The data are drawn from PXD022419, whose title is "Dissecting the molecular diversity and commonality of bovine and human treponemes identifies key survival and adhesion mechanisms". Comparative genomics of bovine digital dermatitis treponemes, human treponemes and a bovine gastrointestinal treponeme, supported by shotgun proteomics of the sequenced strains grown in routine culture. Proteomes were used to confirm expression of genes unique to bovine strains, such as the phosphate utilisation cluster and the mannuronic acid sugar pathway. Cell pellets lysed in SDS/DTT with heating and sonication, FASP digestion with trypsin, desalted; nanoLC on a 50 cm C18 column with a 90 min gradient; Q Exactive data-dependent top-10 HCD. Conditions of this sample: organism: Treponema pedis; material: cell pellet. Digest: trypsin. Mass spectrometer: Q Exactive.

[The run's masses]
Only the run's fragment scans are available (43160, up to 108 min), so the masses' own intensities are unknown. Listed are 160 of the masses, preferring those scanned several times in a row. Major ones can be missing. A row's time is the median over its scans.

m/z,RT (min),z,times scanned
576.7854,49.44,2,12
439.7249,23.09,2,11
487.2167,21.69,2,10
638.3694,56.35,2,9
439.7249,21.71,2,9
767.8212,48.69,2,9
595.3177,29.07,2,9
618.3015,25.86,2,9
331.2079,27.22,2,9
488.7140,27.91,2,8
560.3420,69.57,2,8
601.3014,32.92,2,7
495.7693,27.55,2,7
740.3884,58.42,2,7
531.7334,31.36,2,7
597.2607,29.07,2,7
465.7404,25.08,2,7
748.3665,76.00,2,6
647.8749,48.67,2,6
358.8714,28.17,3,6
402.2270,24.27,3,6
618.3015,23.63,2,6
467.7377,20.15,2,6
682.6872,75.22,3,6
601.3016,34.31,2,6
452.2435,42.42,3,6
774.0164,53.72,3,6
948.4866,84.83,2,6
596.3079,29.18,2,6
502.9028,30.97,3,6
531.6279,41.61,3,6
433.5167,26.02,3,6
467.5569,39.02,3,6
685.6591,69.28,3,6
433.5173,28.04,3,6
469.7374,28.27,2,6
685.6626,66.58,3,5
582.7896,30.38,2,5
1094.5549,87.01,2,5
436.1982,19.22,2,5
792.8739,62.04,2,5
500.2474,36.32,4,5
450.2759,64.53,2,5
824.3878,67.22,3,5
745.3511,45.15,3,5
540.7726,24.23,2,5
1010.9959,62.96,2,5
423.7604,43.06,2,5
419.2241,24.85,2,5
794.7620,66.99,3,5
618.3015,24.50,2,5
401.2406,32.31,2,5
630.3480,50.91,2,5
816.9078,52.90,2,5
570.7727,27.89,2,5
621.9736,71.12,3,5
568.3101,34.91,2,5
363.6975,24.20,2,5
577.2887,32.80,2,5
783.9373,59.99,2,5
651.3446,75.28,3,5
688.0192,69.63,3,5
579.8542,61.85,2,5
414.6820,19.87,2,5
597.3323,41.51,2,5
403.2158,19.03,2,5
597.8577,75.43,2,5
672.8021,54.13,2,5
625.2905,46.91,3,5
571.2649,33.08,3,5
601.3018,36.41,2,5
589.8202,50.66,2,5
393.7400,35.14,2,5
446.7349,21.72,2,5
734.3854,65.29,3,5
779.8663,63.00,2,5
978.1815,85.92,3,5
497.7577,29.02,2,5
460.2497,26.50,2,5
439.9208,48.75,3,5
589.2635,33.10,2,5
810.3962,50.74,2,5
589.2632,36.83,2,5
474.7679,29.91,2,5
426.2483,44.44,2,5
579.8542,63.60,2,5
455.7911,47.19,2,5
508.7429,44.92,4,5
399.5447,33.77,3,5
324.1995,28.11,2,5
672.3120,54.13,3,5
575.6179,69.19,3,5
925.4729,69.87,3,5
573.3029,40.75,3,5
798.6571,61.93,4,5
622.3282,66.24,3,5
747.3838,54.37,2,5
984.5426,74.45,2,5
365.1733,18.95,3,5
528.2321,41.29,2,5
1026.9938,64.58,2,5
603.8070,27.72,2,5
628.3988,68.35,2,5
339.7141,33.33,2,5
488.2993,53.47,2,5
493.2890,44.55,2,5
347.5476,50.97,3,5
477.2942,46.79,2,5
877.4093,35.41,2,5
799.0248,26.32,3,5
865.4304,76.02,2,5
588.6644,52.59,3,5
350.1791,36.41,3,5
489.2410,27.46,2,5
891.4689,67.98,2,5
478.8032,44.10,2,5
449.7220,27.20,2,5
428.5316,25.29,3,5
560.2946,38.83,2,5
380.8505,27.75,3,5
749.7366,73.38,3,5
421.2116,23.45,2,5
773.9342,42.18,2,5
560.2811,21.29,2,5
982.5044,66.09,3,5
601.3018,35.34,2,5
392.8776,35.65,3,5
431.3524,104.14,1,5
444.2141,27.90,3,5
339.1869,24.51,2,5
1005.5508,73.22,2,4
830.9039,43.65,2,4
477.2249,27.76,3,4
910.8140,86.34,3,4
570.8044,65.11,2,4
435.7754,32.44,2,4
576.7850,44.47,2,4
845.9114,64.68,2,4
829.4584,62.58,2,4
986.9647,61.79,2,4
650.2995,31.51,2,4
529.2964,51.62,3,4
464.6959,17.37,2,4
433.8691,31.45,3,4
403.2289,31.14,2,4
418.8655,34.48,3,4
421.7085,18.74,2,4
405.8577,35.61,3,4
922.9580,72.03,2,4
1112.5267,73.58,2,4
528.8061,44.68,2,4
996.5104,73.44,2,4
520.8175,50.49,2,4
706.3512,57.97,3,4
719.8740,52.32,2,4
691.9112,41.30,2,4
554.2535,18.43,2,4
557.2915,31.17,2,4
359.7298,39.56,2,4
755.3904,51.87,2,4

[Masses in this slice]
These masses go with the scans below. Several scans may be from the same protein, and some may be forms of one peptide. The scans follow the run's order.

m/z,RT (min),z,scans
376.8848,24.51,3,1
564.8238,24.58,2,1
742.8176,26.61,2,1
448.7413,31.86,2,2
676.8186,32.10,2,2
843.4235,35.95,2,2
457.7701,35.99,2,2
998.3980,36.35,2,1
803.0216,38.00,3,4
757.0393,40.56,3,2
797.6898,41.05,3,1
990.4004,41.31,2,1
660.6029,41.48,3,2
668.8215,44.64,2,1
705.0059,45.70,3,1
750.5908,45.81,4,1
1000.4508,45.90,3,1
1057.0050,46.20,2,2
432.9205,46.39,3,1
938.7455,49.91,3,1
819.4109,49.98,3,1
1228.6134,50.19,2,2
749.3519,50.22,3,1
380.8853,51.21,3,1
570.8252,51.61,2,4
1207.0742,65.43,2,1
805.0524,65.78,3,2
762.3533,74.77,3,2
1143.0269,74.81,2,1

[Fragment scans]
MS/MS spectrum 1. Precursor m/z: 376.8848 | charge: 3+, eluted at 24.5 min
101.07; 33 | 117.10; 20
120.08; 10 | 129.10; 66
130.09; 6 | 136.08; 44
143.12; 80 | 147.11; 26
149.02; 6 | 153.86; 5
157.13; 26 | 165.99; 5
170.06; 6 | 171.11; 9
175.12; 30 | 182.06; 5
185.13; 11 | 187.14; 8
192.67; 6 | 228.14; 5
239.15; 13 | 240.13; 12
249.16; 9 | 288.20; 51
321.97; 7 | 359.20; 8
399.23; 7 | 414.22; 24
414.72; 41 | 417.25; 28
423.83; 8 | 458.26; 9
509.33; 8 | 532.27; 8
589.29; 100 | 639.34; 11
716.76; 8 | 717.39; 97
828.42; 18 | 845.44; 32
Top hit: IAVQKGDELR
Certainty: 0.99
Source protein: Pyruvate ferredoxin/flavodoxin oxidoreductase (TPE_0803, S6A867, Treponema pedis)
Annotation: imm Q (101.07); internal AV-CO (143.12); a2 (157.13); internal AV (171.11); y1 (175.12); b2 (185.13); internal VQ (228.14); y2 (288.20); y6²⁺ (359.20); y3-H2O (399.23); y7-H2O²⁺ (414.22); y7-NH3²⁺ (414.72); y3 (417.25); y4 (532.27); y5 (589.29); y6 (717.39); y7-NH3 (828.42); y7 (845.44)

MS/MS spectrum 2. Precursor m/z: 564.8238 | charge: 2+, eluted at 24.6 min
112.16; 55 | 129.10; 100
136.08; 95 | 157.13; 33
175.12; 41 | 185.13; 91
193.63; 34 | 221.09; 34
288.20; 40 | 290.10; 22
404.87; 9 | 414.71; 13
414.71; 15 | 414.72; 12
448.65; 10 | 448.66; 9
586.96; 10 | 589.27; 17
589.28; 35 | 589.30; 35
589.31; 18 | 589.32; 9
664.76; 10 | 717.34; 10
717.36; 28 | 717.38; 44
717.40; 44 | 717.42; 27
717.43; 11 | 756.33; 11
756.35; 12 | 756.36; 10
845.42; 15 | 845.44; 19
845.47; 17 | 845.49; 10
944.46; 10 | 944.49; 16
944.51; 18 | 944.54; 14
Same neutral mass as scan 1, in a different charge state and at about the same time. Shared peaks include that scan's b2, y1, y2, y5, y6 and y7.
Top hit: IAVQKGDELR
Certainty: 0.99
Source protein: Pyruvate ferredoxin/flavodoxin oxidoreductase (TPE_0803, S6A867, Treponema pedis)
Annotation: a2 (157.13); y1 (175.12); b2 (185.13); y2 (288.20); y7-NH3²⁺ (414.71); y5 (589.30); y6 (717.40); y7 (845.44); y8 (944.51)

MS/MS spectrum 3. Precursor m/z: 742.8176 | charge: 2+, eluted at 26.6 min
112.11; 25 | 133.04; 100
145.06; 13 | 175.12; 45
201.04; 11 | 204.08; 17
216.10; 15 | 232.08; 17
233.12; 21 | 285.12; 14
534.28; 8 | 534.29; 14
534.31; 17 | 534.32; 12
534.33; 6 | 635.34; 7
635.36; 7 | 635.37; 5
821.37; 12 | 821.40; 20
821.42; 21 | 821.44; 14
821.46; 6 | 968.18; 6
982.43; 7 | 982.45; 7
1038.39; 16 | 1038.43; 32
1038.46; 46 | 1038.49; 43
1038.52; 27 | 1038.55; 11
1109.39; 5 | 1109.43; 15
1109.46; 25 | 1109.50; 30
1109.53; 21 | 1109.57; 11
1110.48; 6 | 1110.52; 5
Top hit: SGAC[+57.0215]AGC[+57.0215]GETPYVR
Certainty: 0.99
Source protein: Pyruvate ferredoxin/flavodoxin oxidoreductase (TPE_0803, S6A867, Treponema pedis)
Annotation: imm C(cam) (133.04); b2 (145.06); y1 (175.12); b3 (216.10); y4 (534.31); y5 (635.36); y7 (821.42); y9 (1038.46); y10 (1109.50)

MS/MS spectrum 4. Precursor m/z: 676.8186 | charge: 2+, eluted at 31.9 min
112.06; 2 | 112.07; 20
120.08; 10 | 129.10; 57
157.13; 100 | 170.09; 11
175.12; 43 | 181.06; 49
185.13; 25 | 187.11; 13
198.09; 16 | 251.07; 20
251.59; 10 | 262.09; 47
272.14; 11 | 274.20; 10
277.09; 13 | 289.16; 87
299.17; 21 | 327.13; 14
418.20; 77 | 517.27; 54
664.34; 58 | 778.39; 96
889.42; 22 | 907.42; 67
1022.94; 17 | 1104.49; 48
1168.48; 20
Top hit: AINM[+15.9949]ENFVENR
Certainty: 0.99
Source protein: Pyruvate ferredoxin/flavodoxin oxidoreductase (TPE_0803, S6A867, Treponema pedis)
Annotation: imm F (120.08); a2 (157.13); y1 (175.12); b2 (185.13); internal NM[+15.9949] (262.09); y2-NH3 (272.14); internal M[+15.9949]E (277.09); y2 (289.16); b3 (299.17); y3 (418.20); y4 (517.27); y5 (664.34); y6 (778.39); y7-H2O (889.42); y7 (907.42)

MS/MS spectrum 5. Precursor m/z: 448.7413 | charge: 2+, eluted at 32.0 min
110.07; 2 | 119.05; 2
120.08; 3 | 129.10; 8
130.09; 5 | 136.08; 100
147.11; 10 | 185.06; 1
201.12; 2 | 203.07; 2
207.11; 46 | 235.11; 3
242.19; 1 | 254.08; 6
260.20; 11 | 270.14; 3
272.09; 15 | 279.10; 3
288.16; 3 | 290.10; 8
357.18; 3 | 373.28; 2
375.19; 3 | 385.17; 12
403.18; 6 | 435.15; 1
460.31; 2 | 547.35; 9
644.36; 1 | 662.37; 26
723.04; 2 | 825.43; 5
Top hit: AYDSSLLK
Certainty: 0.99
Source protein: Pyruvate ferredoxin/flavodoxin oxidoreductase (TPE_0803, S6A867, Treponema pedis)
Annotation: y1-H2O (129.10); y1-NH3 (130.09); imm Y (136.08); y1 (147.11); internal DS-H2O (185.06); internal SL (201.12); internal DS (203.07); a2 (207.11); b2 (235.11); y2-H2O (242.19); y2 (260.20); internal SSL-H2O (270.14); internal DSS-H2O (272.09); internal YD (279.10); internal SSL (288.16); internal DSS (290.10); y3 (373.28); internal DSSL (403.18); y4 (460.31); y5 (547.35); y6-H2O (644.36); y6 (662.37); y7 (825.43)

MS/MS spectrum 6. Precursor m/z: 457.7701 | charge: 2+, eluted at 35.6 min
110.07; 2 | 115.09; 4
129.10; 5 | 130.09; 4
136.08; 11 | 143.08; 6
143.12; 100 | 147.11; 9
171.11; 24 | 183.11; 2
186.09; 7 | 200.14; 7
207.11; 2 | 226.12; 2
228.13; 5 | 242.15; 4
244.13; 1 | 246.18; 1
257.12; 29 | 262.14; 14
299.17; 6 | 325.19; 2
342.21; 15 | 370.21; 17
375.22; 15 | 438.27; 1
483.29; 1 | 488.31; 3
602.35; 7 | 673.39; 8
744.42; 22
Top hit: GIAANIIDK
Certainty: 0.99
Source protein: Pyruvate ferredoxin/flavodoxin oxidoreductase (TPE_0803, S6A867, Treponema pedis)
Annotation: internal AA-CO (115.09); y1-H2O (129.10); y1-NH3 (130.09); internal AA (143.08); a2 (143.12); y1 (147.11); b2 (171.11); internal AN (186.09); internal NI-CO (200.14); internal NI (228.13); b3 (242.15); y2-H2O (244.13); internal AAN (257.12); y2 (262.14); internal ANI (299.17); internal IAAN (370.21); y3 (375.22); y4 (488.31); y5 (602.35); y6 (673.39); y7 (744.42)

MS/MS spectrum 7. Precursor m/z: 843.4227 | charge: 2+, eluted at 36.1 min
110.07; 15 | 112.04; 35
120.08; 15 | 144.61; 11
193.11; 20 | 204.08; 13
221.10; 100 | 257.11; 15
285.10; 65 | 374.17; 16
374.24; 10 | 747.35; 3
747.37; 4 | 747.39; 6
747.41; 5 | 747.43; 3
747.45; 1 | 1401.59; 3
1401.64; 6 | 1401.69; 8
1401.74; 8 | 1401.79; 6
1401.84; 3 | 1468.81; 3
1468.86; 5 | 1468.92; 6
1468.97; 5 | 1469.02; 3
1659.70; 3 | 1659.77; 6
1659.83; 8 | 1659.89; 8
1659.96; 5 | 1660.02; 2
Top hit: M[+15.9949]HPAITSNAPEFVQK
Certainty: 0.60
Source protein: Pyruvate ferredoxin/flavodoxin oxidoreductase (TPE_0803, S6A867, Treponema pedis), if the peptide is right
Annotation: imm H (110.07); imm F (120.08); b2-CH4SO (221.10); a2 (257.11); b2 (285.10); internal PEF (374.17); y3 (374.24); y6 (747.41); y13 (1401.74)

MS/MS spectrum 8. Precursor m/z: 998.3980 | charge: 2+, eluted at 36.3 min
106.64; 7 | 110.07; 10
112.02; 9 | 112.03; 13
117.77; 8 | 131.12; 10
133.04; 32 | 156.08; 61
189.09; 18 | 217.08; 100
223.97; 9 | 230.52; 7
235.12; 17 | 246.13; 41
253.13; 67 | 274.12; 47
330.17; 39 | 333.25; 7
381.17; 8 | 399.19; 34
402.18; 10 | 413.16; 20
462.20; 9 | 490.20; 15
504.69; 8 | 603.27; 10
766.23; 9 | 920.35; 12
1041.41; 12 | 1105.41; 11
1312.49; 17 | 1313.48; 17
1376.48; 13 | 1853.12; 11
Top hit: SEIC[+57.0215]IQC[+57.0215]GQC[+57.0215]TM[+15.9949]VC[+57.0215]PH
Certainty: 0.99
Source protein: Pyruvate ferredoxin/flavodoxin oxidoreductase (TPE_0803, S6A867, Treponema pedis)
Annotation: imm H (110.07); imm C(cam) (133.04); y1 (156.08); a2 (189.09); b2 (217.08); y2-H2O (235.12); internal IC[+57.0215]-CO (246.13); y2 (253.13); internal IC[+57.0215] (274.12); b3 (330.17); internal C[+57.0215]IQ (402.18); y3 (413.16); a4 (462.20); b4 (490.20); y7 (920.35); y11-NH3 (1376.48)

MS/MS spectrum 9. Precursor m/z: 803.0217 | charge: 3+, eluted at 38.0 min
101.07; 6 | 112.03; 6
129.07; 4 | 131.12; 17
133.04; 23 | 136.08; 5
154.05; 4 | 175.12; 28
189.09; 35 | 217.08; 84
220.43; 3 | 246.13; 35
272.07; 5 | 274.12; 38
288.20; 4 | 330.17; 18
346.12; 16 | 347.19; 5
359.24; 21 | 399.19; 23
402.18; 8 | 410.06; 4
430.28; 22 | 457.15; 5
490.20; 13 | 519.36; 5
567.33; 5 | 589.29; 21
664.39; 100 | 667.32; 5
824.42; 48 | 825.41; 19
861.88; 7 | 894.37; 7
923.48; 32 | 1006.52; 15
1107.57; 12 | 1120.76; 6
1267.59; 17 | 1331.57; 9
Compared with scan 8, this peptide measures about 411.26 Da heavier. Recurring here: that scan's b2, b3 and b4. Shifted by that mass: that scan's y1 to 567.33 (y5 here), y2 to 664.39 (y6 here), y3 to 824.42 (y7 here).
Top hit: SEIC[+57.0215]IQC[+57.0215]GQC[+57.0215]TM[+15.9949]VC[+57.0215]PHAAIR
Certainty: 0.99
Source protein: Pyruvate ferredoxin/flavodoxin oxidoreductase (TPE_0803, S6A867, Treponema pedis)
Annotation: imm Q (101.07); imm C(cam) (133.04); y1 (175.12); a2 (189.09); b2 (217.08); internal IC[+57.0215]-CO (246.13); internal IC[+57.0215] (274.12); y2 (288.20); b3 (330.17); internal QC[+57.0215]G (346.12); y3 (359.24); internal C[+57.0215]IQ (402.18); y4 (430.28); b4 (490.20); y5 (567.33); y6 (664.39); y7 (824.42); y15-NH3²⁺ (894.37); y8 (923.48); y10-CH4SO (1107.57)

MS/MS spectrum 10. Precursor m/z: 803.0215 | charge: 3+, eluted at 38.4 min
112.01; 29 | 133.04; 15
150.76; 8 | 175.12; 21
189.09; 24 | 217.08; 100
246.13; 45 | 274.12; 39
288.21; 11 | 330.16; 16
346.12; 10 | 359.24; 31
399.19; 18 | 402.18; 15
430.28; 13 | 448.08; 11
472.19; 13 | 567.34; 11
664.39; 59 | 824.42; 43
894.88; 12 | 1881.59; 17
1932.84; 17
The same precursor as scan 9 and at about the same time. The peaks in common include that scan's b3, y1, y2, y3, y4, y5, y6 and y7.
Top hit: SEIC[+57.0215]IQC[+57.0215]GQC[+57.0215]TM[+15.9949]VC[+57.0215]PHAAIR
Certainty: 0.90
Source protein: Pyruvate ferredoxin/flavodoxin oxidoreductase (TPE_0803, S6A867, Treponema pedis)
Annotation: imm C(cam) (133.04); y1 (175.12); a2 (189.09); b2 (217.08); internal IC[+57.0215]-CO (246.13); internal IC[+57.0215] (274.12); y2 (288.21); b3 (330.16); internal QC[+57.0215]G (346.12); y3 (359.24); internal C[+57.0215]IQ (402.18); y4 (430.28); b4-H2O (472.19); y5 (567.34); y6 (664.39); y7 (824.42)

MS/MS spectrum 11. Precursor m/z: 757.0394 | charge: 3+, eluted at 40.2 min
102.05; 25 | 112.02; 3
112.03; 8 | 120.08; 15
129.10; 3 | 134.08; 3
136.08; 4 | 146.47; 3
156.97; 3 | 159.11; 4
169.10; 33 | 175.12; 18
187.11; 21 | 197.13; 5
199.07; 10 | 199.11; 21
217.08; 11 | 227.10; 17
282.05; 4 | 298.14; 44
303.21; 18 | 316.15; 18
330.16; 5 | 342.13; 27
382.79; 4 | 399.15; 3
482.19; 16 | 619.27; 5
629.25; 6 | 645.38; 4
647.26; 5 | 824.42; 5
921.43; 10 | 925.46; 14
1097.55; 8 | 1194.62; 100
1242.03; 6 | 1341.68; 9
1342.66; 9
Top hit: VSELPEDGTFPTATTQYEKR
Certainty: 0.90
Source protein: Pyruvate ferredoxin/flavodoxin oxidoreductase (TPE_0803, S6A867, Treponema pedis)
Annotation: imm E (102.05); imm F (120.08); imm Y (136.08); a2 (159.11); b2-H2O (169.10); y1 (175.12); b2 (187.11); internal SE-H2O (199.07); internal PT (199.11); internal SE (217.08); internal PE (227.10); b3-H2O (298.14); y2 (303.21); b3 (316.15); internal SEL (330.16); internal PED (342.13); y6 (824.42); y7 (925.46); y9 (1097.55); y10 (1194.62); y11 (1341.68)

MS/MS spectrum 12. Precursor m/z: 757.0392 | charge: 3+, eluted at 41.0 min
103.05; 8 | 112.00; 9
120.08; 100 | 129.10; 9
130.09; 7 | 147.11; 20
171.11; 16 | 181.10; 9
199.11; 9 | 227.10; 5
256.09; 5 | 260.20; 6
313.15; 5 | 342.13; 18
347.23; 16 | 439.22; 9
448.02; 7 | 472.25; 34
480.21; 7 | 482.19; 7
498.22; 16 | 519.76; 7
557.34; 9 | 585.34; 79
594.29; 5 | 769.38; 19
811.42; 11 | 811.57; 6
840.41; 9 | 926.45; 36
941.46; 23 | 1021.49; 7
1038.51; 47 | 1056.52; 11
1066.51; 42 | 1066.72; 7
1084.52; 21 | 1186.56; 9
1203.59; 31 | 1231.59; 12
Top hit: RVSELPEDGTFPTATTQYEK
Certainty: 0.99
Source protein: Pyruvate ferredoxin/flavodoxin oxidoreductase (TPE_0803, S6A867, Treponema pedis)
Annotation: imm F (120.08); y1-H2O (129.10); y1-NH3 (130.09); y1 (147.11); internal PT-CO (171.11); internal PT-H2O (181.10); internal PT (199.11); internal PE (227.10); internal PED (342.13); y3 (439.22); b4 (472.25); y9²⁺ (519.76); a5 (557.34); b5 (585.34); y6 (769.38); b7 (811.42); y7 (840.41); b8 (926.45); y8 (941.46); y9-NH3 (1021.49); y9 (1038.51); b10-H2O (1066.51); b10 (1084.52); b11 (1231.59)

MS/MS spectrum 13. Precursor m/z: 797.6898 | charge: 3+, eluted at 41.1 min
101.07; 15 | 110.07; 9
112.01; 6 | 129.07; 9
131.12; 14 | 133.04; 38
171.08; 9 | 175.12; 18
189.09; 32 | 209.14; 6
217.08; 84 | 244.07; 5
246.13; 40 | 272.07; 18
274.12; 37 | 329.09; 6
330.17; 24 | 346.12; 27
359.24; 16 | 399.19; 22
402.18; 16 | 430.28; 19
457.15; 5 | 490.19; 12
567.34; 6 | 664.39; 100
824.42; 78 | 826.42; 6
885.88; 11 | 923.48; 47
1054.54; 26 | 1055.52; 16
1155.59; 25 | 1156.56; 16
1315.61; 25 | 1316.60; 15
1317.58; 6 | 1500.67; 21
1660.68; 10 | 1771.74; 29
Against scan 10, the neutral mass is about 16.00 Da lighter. Shared peaks include that scan's b2, b3, y1, y3, y4, y5, y6 and y7.
Top hit: SEIC[+57.0215]IQC[+57.0215]GQC[+57.0215]TMVC[+57.0215]PHAAIR
Certainty: 0.99
Source protein: Pyruvate ferredoxin/flavodoxin oxidoreductase (TPE_0803, S6A867, Treponema pedis)
Annotation: imm Q (101.07); imm H (110.07); imm C(cam) (133.04); y1 (175.12); a2 (189.09); b2 (217.08); internal IC[+57.0215]-CO (246.13); internal IC[+57.0215] (274.12); b3 (330.17); internal QC[+57.0215]G (346.12); y3 (359.24); internal C[+57.0215]IQ (402.18); y4 (430.28); b4 (490.19); y5 (567.34); y6 (664.39); y7 (824.42); y15-H2O²⁺ (885.88); y8 (923.48); y9 (1054.54); y10 (1155.59); y11 (1315.61); y13 (1500.67); y15-NH3 (1771.74)

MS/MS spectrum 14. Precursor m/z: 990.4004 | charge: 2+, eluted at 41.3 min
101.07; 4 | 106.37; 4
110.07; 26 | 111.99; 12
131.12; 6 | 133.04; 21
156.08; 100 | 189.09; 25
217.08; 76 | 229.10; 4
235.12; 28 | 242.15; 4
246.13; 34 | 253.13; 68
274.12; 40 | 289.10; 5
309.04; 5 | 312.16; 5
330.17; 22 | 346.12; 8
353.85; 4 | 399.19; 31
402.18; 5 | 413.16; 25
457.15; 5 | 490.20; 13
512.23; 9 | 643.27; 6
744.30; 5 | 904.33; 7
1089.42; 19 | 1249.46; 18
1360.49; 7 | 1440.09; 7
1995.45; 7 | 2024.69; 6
Compared with scan 8, the neutral mass is about 16.00 Da lighter. The peaks in common include that scan's b2, b3, b4, y1, y2 and y3.
Top hit: SEIC[+57.0215]IQC[+57.0215]GQC[+57.0215]TMVC[+57.0215]PH
Certainty: 0.99
Source protein: Pyruvate ferredoxin/flavodoxin oxidoreductase (TPE_0803, S6A867, Treponema pedis)
Annotation: imm Q (101.07); imm H (110.07); imm C(cam) (133.04); y1 (156.08); a2 (189.09); b2 (217.08); y2-H2O (235.12); internal IQ (242.15); internal IC[+57.0215]-CO (246.13); y2 (253.13); internal IC[+57.0215] (274.12); internal QC[+57.0215] (289.10); b3-H2O (312.16); b3 (330.17); internal QC[+57.0215]G (346.12); internal C[+57.0215]IQ (402.18); y3 (413.16); b4 (490.20); y4 (512.23); y5 (643.27); y10 (1249.46); y11-NH3 (1360.49)

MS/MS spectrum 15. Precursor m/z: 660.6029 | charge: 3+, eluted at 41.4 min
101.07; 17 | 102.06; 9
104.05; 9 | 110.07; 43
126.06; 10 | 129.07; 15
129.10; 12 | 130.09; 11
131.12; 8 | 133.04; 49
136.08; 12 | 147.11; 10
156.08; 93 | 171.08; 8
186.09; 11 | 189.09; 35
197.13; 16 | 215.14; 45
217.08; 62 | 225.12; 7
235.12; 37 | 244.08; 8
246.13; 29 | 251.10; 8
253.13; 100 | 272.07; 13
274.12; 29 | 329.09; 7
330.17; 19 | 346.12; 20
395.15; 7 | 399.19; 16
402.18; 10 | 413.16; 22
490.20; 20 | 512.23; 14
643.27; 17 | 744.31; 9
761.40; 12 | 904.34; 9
Same neutral mass as scan 14, in a different charge state and at about the same time. Shared peaks include that scan's b2, b3, b4, y1, y2, y3, y4 and y5.
Top hit: SEIC[+57.0215]IQC[+57.0215]GQC[+57.0215]TMVC[+57.0215]PH
Certainty: 0.99
Source protein: Pyruvate ferredoxin/flavodoxin oxidoreductase (TPE_0803, S6A867, Treponema pedis)
Annotation: imm Q (101.07); imm E (102.06); imm M (104.05); imm H (110.07); imm C(cam) (133.04); y1 (156.08); internal GQ (186.09); a2 (189.09); b2 (217.08); y2-H2O (235.12); internal IC[+57.0215]-CO (246.13); y2 (253.13); internal IC[+57.0215] (274.12); b3 (330.17); internal QC[+57.0215]G (346.12); y3-H2O (395.15); internal C[+57.0215]IQ (402.18); y3 (413.16); b4 (490.20); y4 (512.23); y5 (643.27); y6 (744.31); y7 (904.34)

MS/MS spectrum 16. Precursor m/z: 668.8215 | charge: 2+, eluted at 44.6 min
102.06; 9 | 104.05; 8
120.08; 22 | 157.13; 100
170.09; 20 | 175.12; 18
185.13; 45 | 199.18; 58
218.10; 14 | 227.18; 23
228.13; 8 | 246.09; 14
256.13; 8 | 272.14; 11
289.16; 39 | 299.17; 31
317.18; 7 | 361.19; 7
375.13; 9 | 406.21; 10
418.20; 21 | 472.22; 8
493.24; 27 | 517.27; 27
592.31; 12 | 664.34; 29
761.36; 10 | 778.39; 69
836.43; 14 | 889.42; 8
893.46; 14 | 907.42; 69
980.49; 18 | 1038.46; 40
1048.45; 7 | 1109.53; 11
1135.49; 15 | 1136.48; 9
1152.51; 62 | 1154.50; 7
Against scan 4, the neutral mass is about 15.99 Da lighter. The peaks in common include scan 4's b3, y1, y2, y3, y4, y5, y6 and y7.
Top hit: AINMENFVENR
Certainty: 0.99
Source protein: Pyruvate ferredoxin/flavodoxin oxidoreductase (TPE_0803, S6A867, Treponema pedis)
Annotation: imm E (102.06); imm M (104.05); imm F (120.08); a2 (157.13); y1 (175.12); b2 (185.13); internal NM-CO (218.10); internal IN (228.13); internal NM (246.09); y2-NH3 (272.14); y2 (289.16); b3 (299.17); internal NFV (361.19); internal NME (375.13); y3 (418.20); y4 (517.27); y5 (664.34); y6-NH3 (761.36); y6 (778.39); y7-H2O (889.42); y7 (907.42); y8 (1038.46); y9-NH3 (1135.49); y9 (1152.51)
Another precursor seems to contribute: ILESGPFVSC[+57.0215]VK/2 at m/z 668.35, with b2 (227.18); y3 (406.21); y4 (493.24); y5 (592.31); y7 (836.43); y8 (893.46); y9 (980.49); y10 (1109.53)

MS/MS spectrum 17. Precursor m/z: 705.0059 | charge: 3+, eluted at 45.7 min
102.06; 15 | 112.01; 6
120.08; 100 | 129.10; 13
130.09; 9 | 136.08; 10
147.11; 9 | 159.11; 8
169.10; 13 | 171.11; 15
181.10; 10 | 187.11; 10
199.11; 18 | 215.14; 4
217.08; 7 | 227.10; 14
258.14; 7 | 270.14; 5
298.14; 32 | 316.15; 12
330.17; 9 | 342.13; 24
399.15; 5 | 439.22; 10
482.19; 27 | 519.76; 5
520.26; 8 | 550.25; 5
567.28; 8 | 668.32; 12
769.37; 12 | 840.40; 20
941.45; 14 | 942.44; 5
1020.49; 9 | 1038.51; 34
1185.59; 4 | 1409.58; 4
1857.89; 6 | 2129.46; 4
Compared with scan 12, this peptide measures about 156.10 Da lighter. The peaks in common include that scan's y1, y3, y6, y7, y8, y9 and y9²⁺. Moved by the same mass: that scan's b4 to 316.15 (b3 here).
Top hit: VSELPEDGTFPTATTQYEK
Certainty: 0.99
Source protein: Pyruvate ferredoxin/flavodoxin oxidoreductase (TPE_0803, S6A867, Treponema pedis)
Annotation: imm E (102.06); imm F (120.08); y1-H2O (129.10); y1-NH3 (130.09); imm Y (136.08); y1 (147.11); a2 (159.11); b2-H2O (169.10); internal PT-CO (171.11); internal PT-H2O (181.10); b2 (187.11); internal PT (199.11); internal SE (217.08); internal PE (227.10); y2-H2O (258.14); internal PTA (270.14); b3-H2O (298.14); b3 (316.15); internal SEL (330.17); internal PED (342.13); internal PEDG (399.15); y3 (439.22); y9²⁺ (519.76); y4-NH3 (550.25); y4 (567.28); y5 (668.32); y6 (769.37); y7 (840.40); y8 (941.45); y9-H2O (1020.49); y9 (1038.51); y10 (1185.59)

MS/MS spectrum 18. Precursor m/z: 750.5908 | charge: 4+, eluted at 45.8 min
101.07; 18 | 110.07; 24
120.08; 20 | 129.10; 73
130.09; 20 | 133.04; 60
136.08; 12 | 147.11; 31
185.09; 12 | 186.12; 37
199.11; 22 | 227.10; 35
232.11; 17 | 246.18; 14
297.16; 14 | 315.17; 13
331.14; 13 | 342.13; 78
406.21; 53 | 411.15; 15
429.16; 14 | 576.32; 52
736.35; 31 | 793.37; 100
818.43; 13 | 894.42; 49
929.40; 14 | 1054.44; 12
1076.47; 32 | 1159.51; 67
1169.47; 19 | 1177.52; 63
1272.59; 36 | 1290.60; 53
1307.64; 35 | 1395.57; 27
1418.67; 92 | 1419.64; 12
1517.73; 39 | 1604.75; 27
Top hit: GKEFENSHFTIQVSPEDC[+57.0215]TGC[+57.0215]GLC[+57.0215]VK
Certainty: 0.99
Source protein: Pyruvate ferredoxin/flavodoxin oxidoreductase (TPE_0803, S6A867, Treponema pedis)
Annotation: imm Q (101.07); imm H (110.07); imm F (120.08); y1-H2O (129.10); y1-NH3 (130.09); imm C(cam) (133.04); y1 (147.11); internal SP (185.09); b2 (186.12); internal PE-CO (199.11); internal PE (227.10); y2 (246.18); b3-H2O (297.16); b3 (315.17); internal C[+57.0215]GL (331.14); internal PED (342.13); y3 (406.21); internal SPED (429.16); y5 (576.32); y6 (736.35); y7 (793.37); y8 (894.42); b8 (929.40); y9 (1054.44); b9 (1076.47); b10-H2O (1159.51); y10 (1169.47); b10 (1177.52); b11-H2O (1272.59); b11 (1290.60); y12 (1395.57); b12 (1418.67); b13 (1517.73); b14 (1604.75)

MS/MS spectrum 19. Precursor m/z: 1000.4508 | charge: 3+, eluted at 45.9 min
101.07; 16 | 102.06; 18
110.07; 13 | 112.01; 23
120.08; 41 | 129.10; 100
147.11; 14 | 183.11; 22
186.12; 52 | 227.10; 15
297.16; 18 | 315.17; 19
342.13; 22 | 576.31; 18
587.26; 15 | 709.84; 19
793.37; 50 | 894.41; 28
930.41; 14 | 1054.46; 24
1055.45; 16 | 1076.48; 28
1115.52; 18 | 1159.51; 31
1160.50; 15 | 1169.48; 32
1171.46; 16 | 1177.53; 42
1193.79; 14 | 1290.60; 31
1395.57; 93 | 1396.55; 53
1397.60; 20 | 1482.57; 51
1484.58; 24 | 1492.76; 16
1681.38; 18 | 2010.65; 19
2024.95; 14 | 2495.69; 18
Same neutral mass as scan 18, in a different charge state and at about the same time. Recurring here: that scan's b11, y1, y5, y7, y8, y9, y10 and y12.
Top hit: GKEFENSHFTIQVSPEDC[+57.0215]TGC[+57.0215]GLC[+57.0215]VK
Certainty: 0.99
Source protein: Pyruvate ferredoxin/flavodoxin oxidoreductase (TPE_0803, S6A867, Treponema pedis)
Annotation: imm Q (101.07); imm E (102.06); imm H (110.07); imm F (120.08); y1-H2O (129.10); y1 (147.11); b2 (186.12); internal PE (227.10); b3-H2O (297.16); b3 (315.17); internal PED (342.13); y5 (576.31); b12²⁺ (709.84); y7 (793.37); y8 (894.41); y9 (1054.46); b9 (1076.48); b10-H2O (1159.51); b10-NH3 (1160.50); y10 (1169.48); b10 (1177.53); b11 (1290.60); y12 (1395.57)

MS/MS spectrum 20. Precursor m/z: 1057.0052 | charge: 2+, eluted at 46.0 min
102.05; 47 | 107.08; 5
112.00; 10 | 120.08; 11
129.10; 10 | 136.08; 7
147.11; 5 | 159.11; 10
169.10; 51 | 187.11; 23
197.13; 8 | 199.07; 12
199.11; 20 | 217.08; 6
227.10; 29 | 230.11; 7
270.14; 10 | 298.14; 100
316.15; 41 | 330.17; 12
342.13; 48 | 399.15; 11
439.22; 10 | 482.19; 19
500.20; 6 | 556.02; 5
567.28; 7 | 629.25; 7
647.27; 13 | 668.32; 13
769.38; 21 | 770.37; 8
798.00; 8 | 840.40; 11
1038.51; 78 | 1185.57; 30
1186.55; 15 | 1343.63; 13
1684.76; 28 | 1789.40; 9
Same neutral mass as scan 17, in a different charge state and at about the same time. Shared peaks include scan 17's y1, y3, y4, y5, y6, y7, y9 and y10.
Top hit: VSELPEDGTFPTATTQYEK
Certainty: 0.99
Source protein: Pyruvate ferredoxin/flavodoxin oxidoreductase (TPE_0803, S6A867, Treponema pedis)
Annotation: imm E (102.05); imm F (120.08); y1-H2O (129.10); imm Y (136.08); y1 (147.11); a2 (159.11); b2-H2O (169.10); b2 (187.11); internal SE-H2O (199.07); internal PT (199.11); internal SE (217.08); internal PE (227.10); internal TQ (230.11); internal PTA (270.14); b3-H2O (298.14); b3 (316.15); internal SEL (330.17); internal PED (342.13); y3 (439.22); internal PEDGT (500.20); y4 (567.28); internal PEDGTF (647.27); y5 (668.32); y6 (769.38); b7 (770.37); y7 (840.40); y9 (1038.51); y10 (1185.57); y12 (1343.63); y15 (1684.76)

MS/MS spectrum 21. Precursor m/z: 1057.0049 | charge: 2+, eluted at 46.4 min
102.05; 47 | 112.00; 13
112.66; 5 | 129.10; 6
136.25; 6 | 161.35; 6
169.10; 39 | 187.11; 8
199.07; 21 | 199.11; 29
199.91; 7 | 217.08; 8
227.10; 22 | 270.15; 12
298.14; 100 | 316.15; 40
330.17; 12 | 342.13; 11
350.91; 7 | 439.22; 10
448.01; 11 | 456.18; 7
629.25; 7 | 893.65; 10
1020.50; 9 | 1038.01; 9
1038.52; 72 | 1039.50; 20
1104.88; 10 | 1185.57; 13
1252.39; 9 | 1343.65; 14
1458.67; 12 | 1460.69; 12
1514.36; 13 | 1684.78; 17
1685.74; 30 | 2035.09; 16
Same precursor as scan 20 and at about the same time. Recurring here: that scan's b2, b3, y3, y9, y10, y12 and y15.
Top hit: VSELPEDGTFPTATTQYEK
Certainty: 0.90
Source protein: Pyruvate ferredoxin/flavodoxin oxidoreductase (TPE_0803, S6A867, Treponema pedis)
Annotation: imm E (102.05); y1-H2O (129.10); b2-H2O (169.10); b2 (187.11); internal SE-H2O (199.07); internal PT (199.11); internal SE (217.08); internal PE (227.10); internal PTA (270.15); b3-H2O (298.14); b3 (316.15); internal SEL (330.17); internal PED (342.13); y3 (439.22); y9-H2O (1020.50); y9 (1038.52); y10 (1185.57); y12 (1343.65); y13 (1458.67); y15 (1684.78)

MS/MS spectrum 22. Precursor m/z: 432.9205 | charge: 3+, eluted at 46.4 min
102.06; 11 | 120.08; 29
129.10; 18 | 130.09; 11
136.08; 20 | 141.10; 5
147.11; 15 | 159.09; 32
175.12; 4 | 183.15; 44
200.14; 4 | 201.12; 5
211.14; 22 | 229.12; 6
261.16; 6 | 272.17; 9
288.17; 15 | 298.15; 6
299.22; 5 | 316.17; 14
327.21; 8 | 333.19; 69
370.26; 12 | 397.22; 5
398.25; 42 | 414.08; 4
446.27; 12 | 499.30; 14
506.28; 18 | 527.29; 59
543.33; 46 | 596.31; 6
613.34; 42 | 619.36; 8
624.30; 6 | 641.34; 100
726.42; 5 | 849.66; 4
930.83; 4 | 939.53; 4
Top hit: RGIAENIPIWK
Certainty: 0.99
Source protein: Pyruvate ferredoxin/flavodoxin oxidoreductase (TPE_0803, S6A867, Treponema pedis)
Annotation: imm E (102.06); y1-H2O (129.10); y1-NH3 (130.09); y1 (147.11); imm W (159.09); internal IP-CO (183.15); internal IP (211.14); y4²⁺ (272.17); a3 (299.22); y2-NH3 (316.17); b3 (327.21); y2 (333.19); a4 (370.26); internal PIW (397.22); b4 (398.25); y3 (446.27); a5 (499.30); b5 (527.29); y4 (543.33); a6 (613.34); b6 (641.34)

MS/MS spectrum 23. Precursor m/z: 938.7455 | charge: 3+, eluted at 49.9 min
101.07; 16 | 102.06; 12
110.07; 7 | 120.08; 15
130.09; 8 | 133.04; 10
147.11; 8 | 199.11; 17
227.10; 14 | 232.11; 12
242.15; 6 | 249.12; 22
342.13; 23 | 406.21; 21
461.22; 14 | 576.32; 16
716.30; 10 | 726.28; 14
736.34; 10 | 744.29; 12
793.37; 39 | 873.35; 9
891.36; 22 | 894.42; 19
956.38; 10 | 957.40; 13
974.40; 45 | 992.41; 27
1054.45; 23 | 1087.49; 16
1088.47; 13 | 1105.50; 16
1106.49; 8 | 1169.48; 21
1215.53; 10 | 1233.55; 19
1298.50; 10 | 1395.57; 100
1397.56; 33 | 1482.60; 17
Relative to scan 19, the neutral mass is about 185.12 Da lighter. Shared peaks include scan 19's y1, y5, y7, y8, y9, y10 and y12. Shifted by that mass: scan 19's b9 to 891.36 (b7 here), b10 to 992.41 (b8 here), b11 to 1105.50 (b9 here).
Top hit: EFENSHFTIQVSPEDC[+57.0215]TGC[+57.0215]GLC[+57.0215]VK
Certainty: 0.99
Source protein: Pyruvate ferredoxin/flavodoxin oxidoreductase (TPE_0803, S6A867, Treponema pedis)
Annotation: a1 (102.06); imm H (110.07); imm F (120.08); y1-NH3 (130.09); imm C(cam) (133.04); y1 (147.11); internal PE-CO (199.11); internal PE (227.10); internal IQ (242.15); a2 (249.12); internal PED (342.13); y3 (406.21); y5 (576.32); a6 (716.30); b6-H2O (726.28); y6 (736.34); b6 (744.29); y7 (793.37); b7-H2O (873.35); b7 (891.36); y8 (894.42); b8-H2O (974.40); b8 (992.41); y9 (1054.45); b9-H2O (1087.49); b9-NH3 (1088.47); b9 (1105.50); y10 (1169.48); b10-H2O (1215.53); b10 (1233.55); y11 (1298.50); y12 (1395.57); y13 (1482.60)

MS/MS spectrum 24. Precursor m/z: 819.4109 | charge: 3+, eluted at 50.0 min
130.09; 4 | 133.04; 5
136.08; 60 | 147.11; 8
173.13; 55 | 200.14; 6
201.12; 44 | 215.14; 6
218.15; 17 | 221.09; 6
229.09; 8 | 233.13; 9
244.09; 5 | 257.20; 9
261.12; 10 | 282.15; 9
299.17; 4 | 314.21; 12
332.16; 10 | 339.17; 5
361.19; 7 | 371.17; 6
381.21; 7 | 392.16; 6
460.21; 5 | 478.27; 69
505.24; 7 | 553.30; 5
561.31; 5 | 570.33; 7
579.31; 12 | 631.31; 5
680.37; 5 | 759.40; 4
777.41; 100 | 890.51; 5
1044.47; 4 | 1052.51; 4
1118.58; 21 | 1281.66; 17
Top hit: TVIANATGC[+57.0215]SSIYGGNLPTTPYAK
Certainty: 0.99
Source protein: Pyruvate ferredoxin/flavodoxin oxidoreductase (TPE_0803, S6A867, Treponema pedis)
Annotation: y1-NH3 (130.09); imm C(cam) (133.04); imm Y (136.08); y1 (147.11); a2 (173.13); y2-H2O (200.14); b2 (201.12); y2 (218.15); internal YG (221.09); internal GGN (229.09); internal PY-CO (233.13); internal PY (261.12); internal IAN (299.17); b3 (314.21); internal PYA (332.16); y3 (381.21); internal YGGN (392.16); y4 (478.27); b6-NH3 (553.30); y5-H2O (561.31); b6 (570.33); y5 (579.31); internal PTTPYA (631.31); y6 (680.37); y7-H2O (759.40); y7 (777.41); y8 (890.51); b11-H2O (1044.47); y11 (1118.58); y12 (1281.66)

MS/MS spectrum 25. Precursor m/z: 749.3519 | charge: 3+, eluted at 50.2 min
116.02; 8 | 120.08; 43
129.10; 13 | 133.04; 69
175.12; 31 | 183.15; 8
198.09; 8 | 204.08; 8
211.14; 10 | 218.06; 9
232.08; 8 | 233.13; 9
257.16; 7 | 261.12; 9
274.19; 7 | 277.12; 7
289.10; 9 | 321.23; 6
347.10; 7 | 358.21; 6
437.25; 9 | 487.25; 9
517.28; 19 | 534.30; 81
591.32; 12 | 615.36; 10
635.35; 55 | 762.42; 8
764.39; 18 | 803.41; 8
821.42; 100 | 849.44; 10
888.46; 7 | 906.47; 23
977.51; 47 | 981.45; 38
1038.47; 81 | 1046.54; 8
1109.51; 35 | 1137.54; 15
Compared with scan 3, the neutral mass is about 761.41 Da heavier. The peaks in common include that scan's y1, y4, y5, y7, y9 and y10. Moved by the same mass: scan 3's b2 to 906.47 (b8 here), b3 to 977.51 (b9 here).
Top hit: KPLFEFSGAC[+57.0215]AGC[+57.0215]GETPYVR
Certainty: 0.99
Source protein: Pyruvate ferredoxin/flavodoxin oxidoreductase (TPE_0803, S6A867, Treponema pedis)
Annotation: imm F (120.08); imm C(cam) (133.04); y1 (175.12); internal PL-CO (183.15); internal AC[+57.0215]-CO (204.08); internal PL (211.14); internal GC[+57.0215] (218.06); internal AC[+57.0215] (232.08); internal PY-CO (233.13); y2-NH3 (257.16); internal PY (261.12); y2 (274.19); internal FE (277.12); internal GAC[+57.0215] (289.10); b3-H2O (321.23); internal C[+57.0215]GE (347.10); internal PLF (358.21); y3 (437.25); internal PLFE (487.25); y4-NH3 (517.28); y4 (534.30); b5 (615.36); y5 (635.35); b6 (762.42); y6 (764.39); y7-H2O (803.41); y7 (821.42); b8-H2O (888.46); b8 (906.47); b9 (977.51); y8 (981.45); y9 (1038.47); y10 (1109.51); b10 (1137.54)

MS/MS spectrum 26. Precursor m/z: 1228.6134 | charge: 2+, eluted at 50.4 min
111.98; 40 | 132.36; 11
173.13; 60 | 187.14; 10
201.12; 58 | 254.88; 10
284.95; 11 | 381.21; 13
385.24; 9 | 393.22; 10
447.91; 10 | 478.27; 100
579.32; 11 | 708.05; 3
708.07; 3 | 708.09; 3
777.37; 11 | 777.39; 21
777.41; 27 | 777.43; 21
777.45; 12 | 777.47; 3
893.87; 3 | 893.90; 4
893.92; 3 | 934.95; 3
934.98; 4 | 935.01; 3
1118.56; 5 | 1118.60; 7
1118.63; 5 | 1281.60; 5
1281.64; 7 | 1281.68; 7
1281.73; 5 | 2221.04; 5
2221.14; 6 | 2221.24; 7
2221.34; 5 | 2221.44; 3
The same neutral mass as scan 24, in a different charge state and at about the same time. Shared peaks include scan 24's b2, y3, y4, y5, y7, y11 and y12.
Top hit: TVIANATGC[+57.0215]SSIYGGNLPTTPYAK
Certainty: 0.90
Source protein: Pyruvate ferredoxin/flavodoxin oxidoreductase (TPE_0803, S6A867, Treponema pedis)
Annotation: a2 (173.13); b2 (201.12); y3 (381.21); b4 (385.24); y4 (478.27); y5 (579.32); y7 (777.41); y18-H2O²⁺ (934.95); y11 (1118.60); y12 (1281.64); b22-H2O (2221.04)

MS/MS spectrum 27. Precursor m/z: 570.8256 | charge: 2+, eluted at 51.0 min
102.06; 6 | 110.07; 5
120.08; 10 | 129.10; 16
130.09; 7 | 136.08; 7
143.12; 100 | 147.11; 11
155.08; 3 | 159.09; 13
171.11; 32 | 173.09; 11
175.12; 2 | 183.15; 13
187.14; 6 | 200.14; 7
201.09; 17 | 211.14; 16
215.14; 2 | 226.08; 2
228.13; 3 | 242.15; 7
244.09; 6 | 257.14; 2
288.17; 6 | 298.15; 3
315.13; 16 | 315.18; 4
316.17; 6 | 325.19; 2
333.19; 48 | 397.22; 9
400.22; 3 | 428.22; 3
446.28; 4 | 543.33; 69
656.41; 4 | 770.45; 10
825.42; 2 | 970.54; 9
Relative to scan 22, the neutral mass is about 156.10 Da lighter. Recurring here: scan 22's y1, y2, y3 and y4. Shifted by that mass: scan 22's b3 to 171.11 (b2 here), b4 to 242.15 (b3 here).
Top hit: GIAENIPIWK
Certainty: 0.99
Source protein: Pyruvate ferredoxin/flavodoxin oxidoreductase (TPE_0803, S6A867, Treponema pedis)
Annotation: imm E (102.06); y1-H2O (129.10); y1-NH3 (130.09); a2 (143.12); y1 (147.11); imm W (159.09); b2 (171.11); internal AE-CO (173.09); internal IP-CO (183.15); internal NI-CO (200.14); internal AE (201.09); internal IP (211.14); internal EN-H2O (226.08); internal NI (228.13); b3 (242.15); internal EN (244.09); internal AEN (315.13); y2-H2O (315.18); y2-NH3 (316.17); internal NIP (325.19); y2 (333.19); internal PIW (397.22); internal IAEN (428.22); y3 (446.28); y4 (543.33); y5 (656.41); y6 (770.45); y8 (970.54)

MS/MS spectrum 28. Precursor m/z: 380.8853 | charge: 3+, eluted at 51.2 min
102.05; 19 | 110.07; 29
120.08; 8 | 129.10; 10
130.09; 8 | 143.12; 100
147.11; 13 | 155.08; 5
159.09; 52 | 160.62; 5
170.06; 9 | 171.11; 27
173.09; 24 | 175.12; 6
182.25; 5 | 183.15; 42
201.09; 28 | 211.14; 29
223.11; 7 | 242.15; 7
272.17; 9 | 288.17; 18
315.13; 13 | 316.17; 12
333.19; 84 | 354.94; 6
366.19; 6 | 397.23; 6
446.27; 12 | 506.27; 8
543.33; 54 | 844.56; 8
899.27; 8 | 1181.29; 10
Same neutral mass as scan 27, in a different charge state and at about the same time. Shared peaks include that scan's b2, b3, y1, y2, y3 and y4.
Top hit: GIAENIPIWK
Certainty: 0.99
Source protein: Pyruvate ferredoxin/flavodoxin oxidoreductase (TPE_0803, S6A867, Treponema pedis)
Annotation: imm E (102.05); y1-H2O (129.10); y1-NH3 (130.09); a2 (143.12); y1 (147.11); imm W (159.09); b2 (171.11); internal AE-CO (173.09); internal IP-CO (183.15); internal AE (201.09); internal IP (211.14); b3 (242.15); y4²⁺ (272.17); internal AEN (315.13); y2-NH3 (316.17); y2 (333.19); y3 (446.27); y4 (543.33)

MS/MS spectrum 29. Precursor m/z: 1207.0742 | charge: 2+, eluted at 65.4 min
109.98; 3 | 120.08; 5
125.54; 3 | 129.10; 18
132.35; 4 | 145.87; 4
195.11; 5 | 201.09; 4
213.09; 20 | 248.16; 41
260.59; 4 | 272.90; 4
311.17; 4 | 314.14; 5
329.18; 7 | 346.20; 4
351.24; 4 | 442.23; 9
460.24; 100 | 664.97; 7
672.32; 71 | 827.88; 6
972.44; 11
Top hit: KAEVENWDFFFNTIPDPDTK
Certainty: 0.90
Source protein: Pyruvate ferredoxin/flavodoxin oxidoreductase (TPE_0803, S6A867, Treponema pedis)
Annotation: imm F (120.08); y1-H2O (129.10); internal AE (201.09); internal PD (213.09); y2 (248.16); b3-H2O (311.17); internal PDT (314.14); b3 (329.18); y4-H2O (442.23); y4 (460.24); y6 (672.32); b8 (972.44)

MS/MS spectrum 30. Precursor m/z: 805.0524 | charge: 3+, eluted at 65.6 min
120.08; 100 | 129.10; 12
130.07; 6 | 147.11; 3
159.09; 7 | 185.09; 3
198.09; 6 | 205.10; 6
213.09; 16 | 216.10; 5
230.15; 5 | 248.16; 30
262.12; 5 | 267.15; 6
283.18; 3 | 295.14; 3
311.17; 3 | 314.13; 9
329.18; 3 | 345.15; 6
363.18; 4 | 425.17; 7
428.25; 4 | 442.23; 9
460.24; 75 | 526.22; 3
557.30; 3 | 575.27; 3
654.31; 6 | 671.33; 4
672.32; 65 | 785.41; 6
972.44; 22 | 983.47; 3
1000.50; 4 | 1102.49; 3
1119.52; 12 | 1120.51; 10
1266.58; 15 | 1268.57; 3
Same neutral mass as scan 29, in a different charge state and at about the same time. The peaks in common include scan 29's b3, b8, y2, y4 and y6.
Top hit: KAEVENWDFFFNTIPDPDTK
Certainty: 0.99
Source protein: Pyruvate ferredoxin/flavodoxin oxidoreductase (TPE_0803, S6A867, Treponema pedis)
Annotation: imm F (120.08); y1-H2O (129.10); y1 (147.11); imm W (159.09); internal PD-CO (185.09); internal NT-H2O (198.09); internal PD (213.09); internal NT (216.10); y2-H2O (230.15); y2 (248.16); internal FN (262.12); internal FF-CO (267.15); internal FF (295.14); b3-H2O (311.17); internal PDT (314.13); b3 (329.18); y3 (363.18); internal PDPD (425.17); b4 (428.25); y4-H2O (442.23); y4 (460.24); internal PDPDT (526.22); b5 (557.30); y5 (575.27); b6-NH3 (654.31); b6 (671.33); y6 (672.32); y7 (785.41); b8 (972.44); y9-NH3 (983.47); y9 (1000.50); b9-NH3 (1102.49); b9 (1119.52); b10 (1266.58)

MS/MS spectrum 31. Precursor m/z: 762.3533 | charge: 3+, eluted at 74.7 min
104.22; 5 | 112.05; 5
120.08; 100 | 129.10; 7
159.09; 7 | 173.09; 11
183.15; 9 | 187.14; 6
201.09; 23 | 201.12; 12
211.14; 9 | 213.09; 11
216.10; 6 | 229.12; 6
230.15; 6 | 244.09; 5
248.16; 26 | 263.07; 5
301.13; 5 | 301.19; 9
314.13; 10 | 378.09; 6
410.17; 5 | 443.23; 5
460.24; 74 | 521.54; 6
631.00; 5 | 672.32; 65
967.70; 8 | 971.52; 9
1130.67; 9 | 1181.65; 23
Against scan 29, this peptide measures about 128.10 Da lighter. Shared peaks include that scan's y2, y4 and y6. Moved by the same mass: scan 29's b3 to 201.09 (b2 here).
Top hit: AEVENWDFFFNTIPDPDTK
Certainty: 0.60
Source protein: Pyruvate ferredoxin/flavodoxin oxidoreductase (TPE_0803, S6A867, Treponema pedis), if the peptide is right
Annotation: imm F (120.08); y1-H2O (129.10); imm W (159.09); a2 (173.09); internal IP-CO (183.15); b2 (201.09); internal EV-CO (201.12); internal IP (211.14); internal PD (213.09); internal NT (216.10); internal EV (229.12); y2-H2O (230.15); internal EN (244.09); y2 (248.16); internal PDT (314.13); internal DFF (410.17); y4 (460.24); y6 (672.32)

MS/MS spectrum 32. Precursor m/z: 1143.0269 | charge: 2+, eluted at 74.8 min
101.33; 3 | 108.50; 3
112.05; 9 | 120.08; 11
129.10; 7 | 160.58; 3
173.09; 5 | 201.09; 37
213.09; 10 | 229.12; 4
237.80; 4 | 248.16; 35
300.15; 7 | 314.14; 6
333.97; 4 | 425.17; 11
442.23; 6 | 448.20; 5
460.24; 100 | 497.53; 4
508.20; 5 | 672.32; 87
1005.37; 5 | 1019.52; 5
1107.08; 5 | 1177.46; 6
Against scan 29, the neutral mass is about 128.09 Da lighter. The peaks in common include that scan's y2, y4 and y6. Shifted by that mass: that scan's b3 to 201.09 (b2 here).
Top hit: AEVENWDFFFNTIPDPDTK
Certainty: 0.90
Source protein: Pyruvate ferredoxin/flavodoxin oxidoreductase (TPE_0803, S6A867, Treponema pedis)
Annotation: imm F (120.08); y1-H2O (129.10); a2 (173.09); b2 (201.09); internal PD (213.09); internal EV (229.12); y2 (248.16); b3 (300.15); internal PDT (314.14); internal PDPD (425.17); y4-H2O (442.23); y4 (460.24); y6 (672.32)

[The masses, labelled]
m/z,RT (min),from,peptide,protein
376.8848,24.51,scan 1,IAVQKGDELR,Pyruvate ferredoxin/flavodoxin oxidoreductase (S6A867)
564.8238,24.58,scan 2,IAVQKGDELR,Pyruvate ferredoxin/flavodoxin oxidoreductase (S6A867)
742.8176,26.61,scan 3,SGAC[+57.0215]AGC[+57.0215]GETPYVR,Pyruvate ferredoxin/flavodoxin oxidoreductase (S6A867)
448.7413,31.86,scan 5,AYDSSLLK,Pyruvate ferredoxin/flavodoxin oxidoreductase (S6A867)
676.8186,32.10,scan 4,AINM[+15.9949]ENFVENR,Pyruvate ferredoxin/flavodoxin oxidoreductase (S6A867)
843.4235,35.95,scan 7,M[+15.9949]HPAITSNAPEFVQK (uncertain),"Pyruvate ferredoxin/flavodoxin oxidoreductase (S6A867), if the peptide is right"
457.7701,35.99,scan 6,GIAANIIDK,Pyruvate ferredoxin/flavodoxin oxidoreductase (S6A867)
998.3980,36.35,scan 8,SEIC[+57.0215]IQC[+57.0215]GQC[+57.0215]TM[+15.9949]VC[+57.0215]PH,Pyruvate ferredoxin/flavodoxin oxidoreductase (S6A867)
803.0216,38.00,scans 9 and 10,SEIC[+57.0215]IQC[+57.0215]GQC[+57.0215]TM[+15.9949]VC[+57.0215]PHAAIR,Pyruvate ferredoxin/flavodoxin oxidoreductase (S6A867)
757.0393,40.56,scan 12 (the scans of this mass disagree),RVSELPEDGTFPTATTQYEK,Pyruvate ferredoxin/flavodoxin oxidoreductase (S6A867)
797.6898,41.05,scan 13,SEIC[+57.0215]IQC[+57.0215]GQC[+57.0215]TMVC[+57.0215]PHAAIR,Pyruvate ferredoxin/flavodoxin oxidoreductase (S6A867)
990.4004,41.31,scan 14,SEIC[+57.0215]IQC[+57.0215]GQC[+57.0215]TMVC[+57.0215]PH,Pyruvate ferredoxin/flavodoxin oxidoreductase (S6A867)
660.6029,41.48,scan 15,SEIC[+57.0215]IQC[+57.0215]GQC[+57.0215]TMVC[+57.0215]PH,Pyruvate ferredoxin/flavodoxin oxidoreductase (S6A867)
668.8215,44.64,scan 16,AINMENFVENR,Pyruvate ferredoxin/flavodoxin oxidoreductase (S6A867)
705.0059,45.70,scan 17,VSELPEDGTFPTATTQYEK,Pyruvate ferredoxin/flavodoxin oxidoreductase (S6A867)
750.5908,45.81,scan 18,GKEFENSHFTIQVSPEDC[+57.0215]TGC[+57.0215]GLC[+57.0215]VK,Pyruvate ferredoxin/flavodoxin oxidoreductase (S6A867)
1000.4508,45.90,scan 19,GKEFENSHFTIQVSPEDC[+57.0215]TGC[+57.0215]GLC[+57.0215]VK,Pyruvate ferredoxin/flavodoxin oxidoreductase (S6A867)
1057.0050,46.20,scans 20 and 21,VSELPEDGTFPTATTQYEK,Pyruvate ferredoxin/flavodoxin oxidoreductase (S6A867)
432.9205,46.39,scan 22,RGIAENIPIWK,Pyruvate ferredoxin/flavodoxin oxidoreductase (S6A867)
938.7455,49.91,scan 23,EFENSHFTIQVSPEDC[+57.0215]TGC[+57.0215]GLC[+57.0215]VK,Pyruvate ferredoxin/flavodoxin oxidoreductase (S6A867)
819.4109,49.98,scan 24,TVIANATGC[+57.0215]SSIYGGNLPTTPYAK,Pyruvate ferredoxin/flavodoxin oxidoreductase (S6A867)
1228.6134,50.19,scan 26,TVIANATGC[+57.0215]SSIYGGNLPTTPYAK,Pyruvate ferredoxin/flavodoxin oxidoreductase (S6A867)
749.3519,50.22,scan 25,KPLFEFSGAC[+57.0215]AGC[+57.0215]GETPYVR,Pyruvate ferredoxin/flavodoxin oxidoreductase (S6A867)
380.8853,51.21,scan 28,GIAENIPIWK,Pyruvate ferredoxin/flavodoxin oxidoreductase (S6A867)
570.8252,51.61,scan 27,GIAENIPIWK,Pyruvate ferredoxin/flavodoxin oxidoreductase (S6A867)
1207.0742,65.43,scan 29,KAEVENWDFFFNTIPDPDTK,Pyruvate ferredoxin/flavodoxin oxidoreductase (S6A867)
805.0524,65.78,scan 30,KAEVENWDFFFNTIPDPDTK,Pyruvate ferredoxin/flavodoxin oxidoreductase (S6A867)
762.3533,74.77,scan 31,AEVENWDFFFNTIPDPDTK (uncertain),"Pyruvate ferredoxin/flavodoxin oxidoreductase (S6A867), if the peptide is right"
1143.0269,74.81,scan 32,AEVENWDFFFNTIPDPDTK,Pyruvate ferredoxin/flavodoxin oxidoreductase (S6A867)

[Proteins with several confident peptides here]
- Scans 1, 2, 3, 4, 5, 6, 8, 9, 10, 11, 12, 13, 14, 15, 16, 17, 18, 19, 20, 21, 22, 23, 24, 25, 26, 27, 28, 29, 30 and 32: 18 peptides of Pyruvate ferredoxin/flavodoxin oxidoreductase (TPE_0803, S6A867, Treponema pedis). These scans cover residues 646-705, 708-715, 728-753, 767-797, 811-830, 840-863 and 909-917 of its 1178 residues. Scans 7 and 31 may belong here too.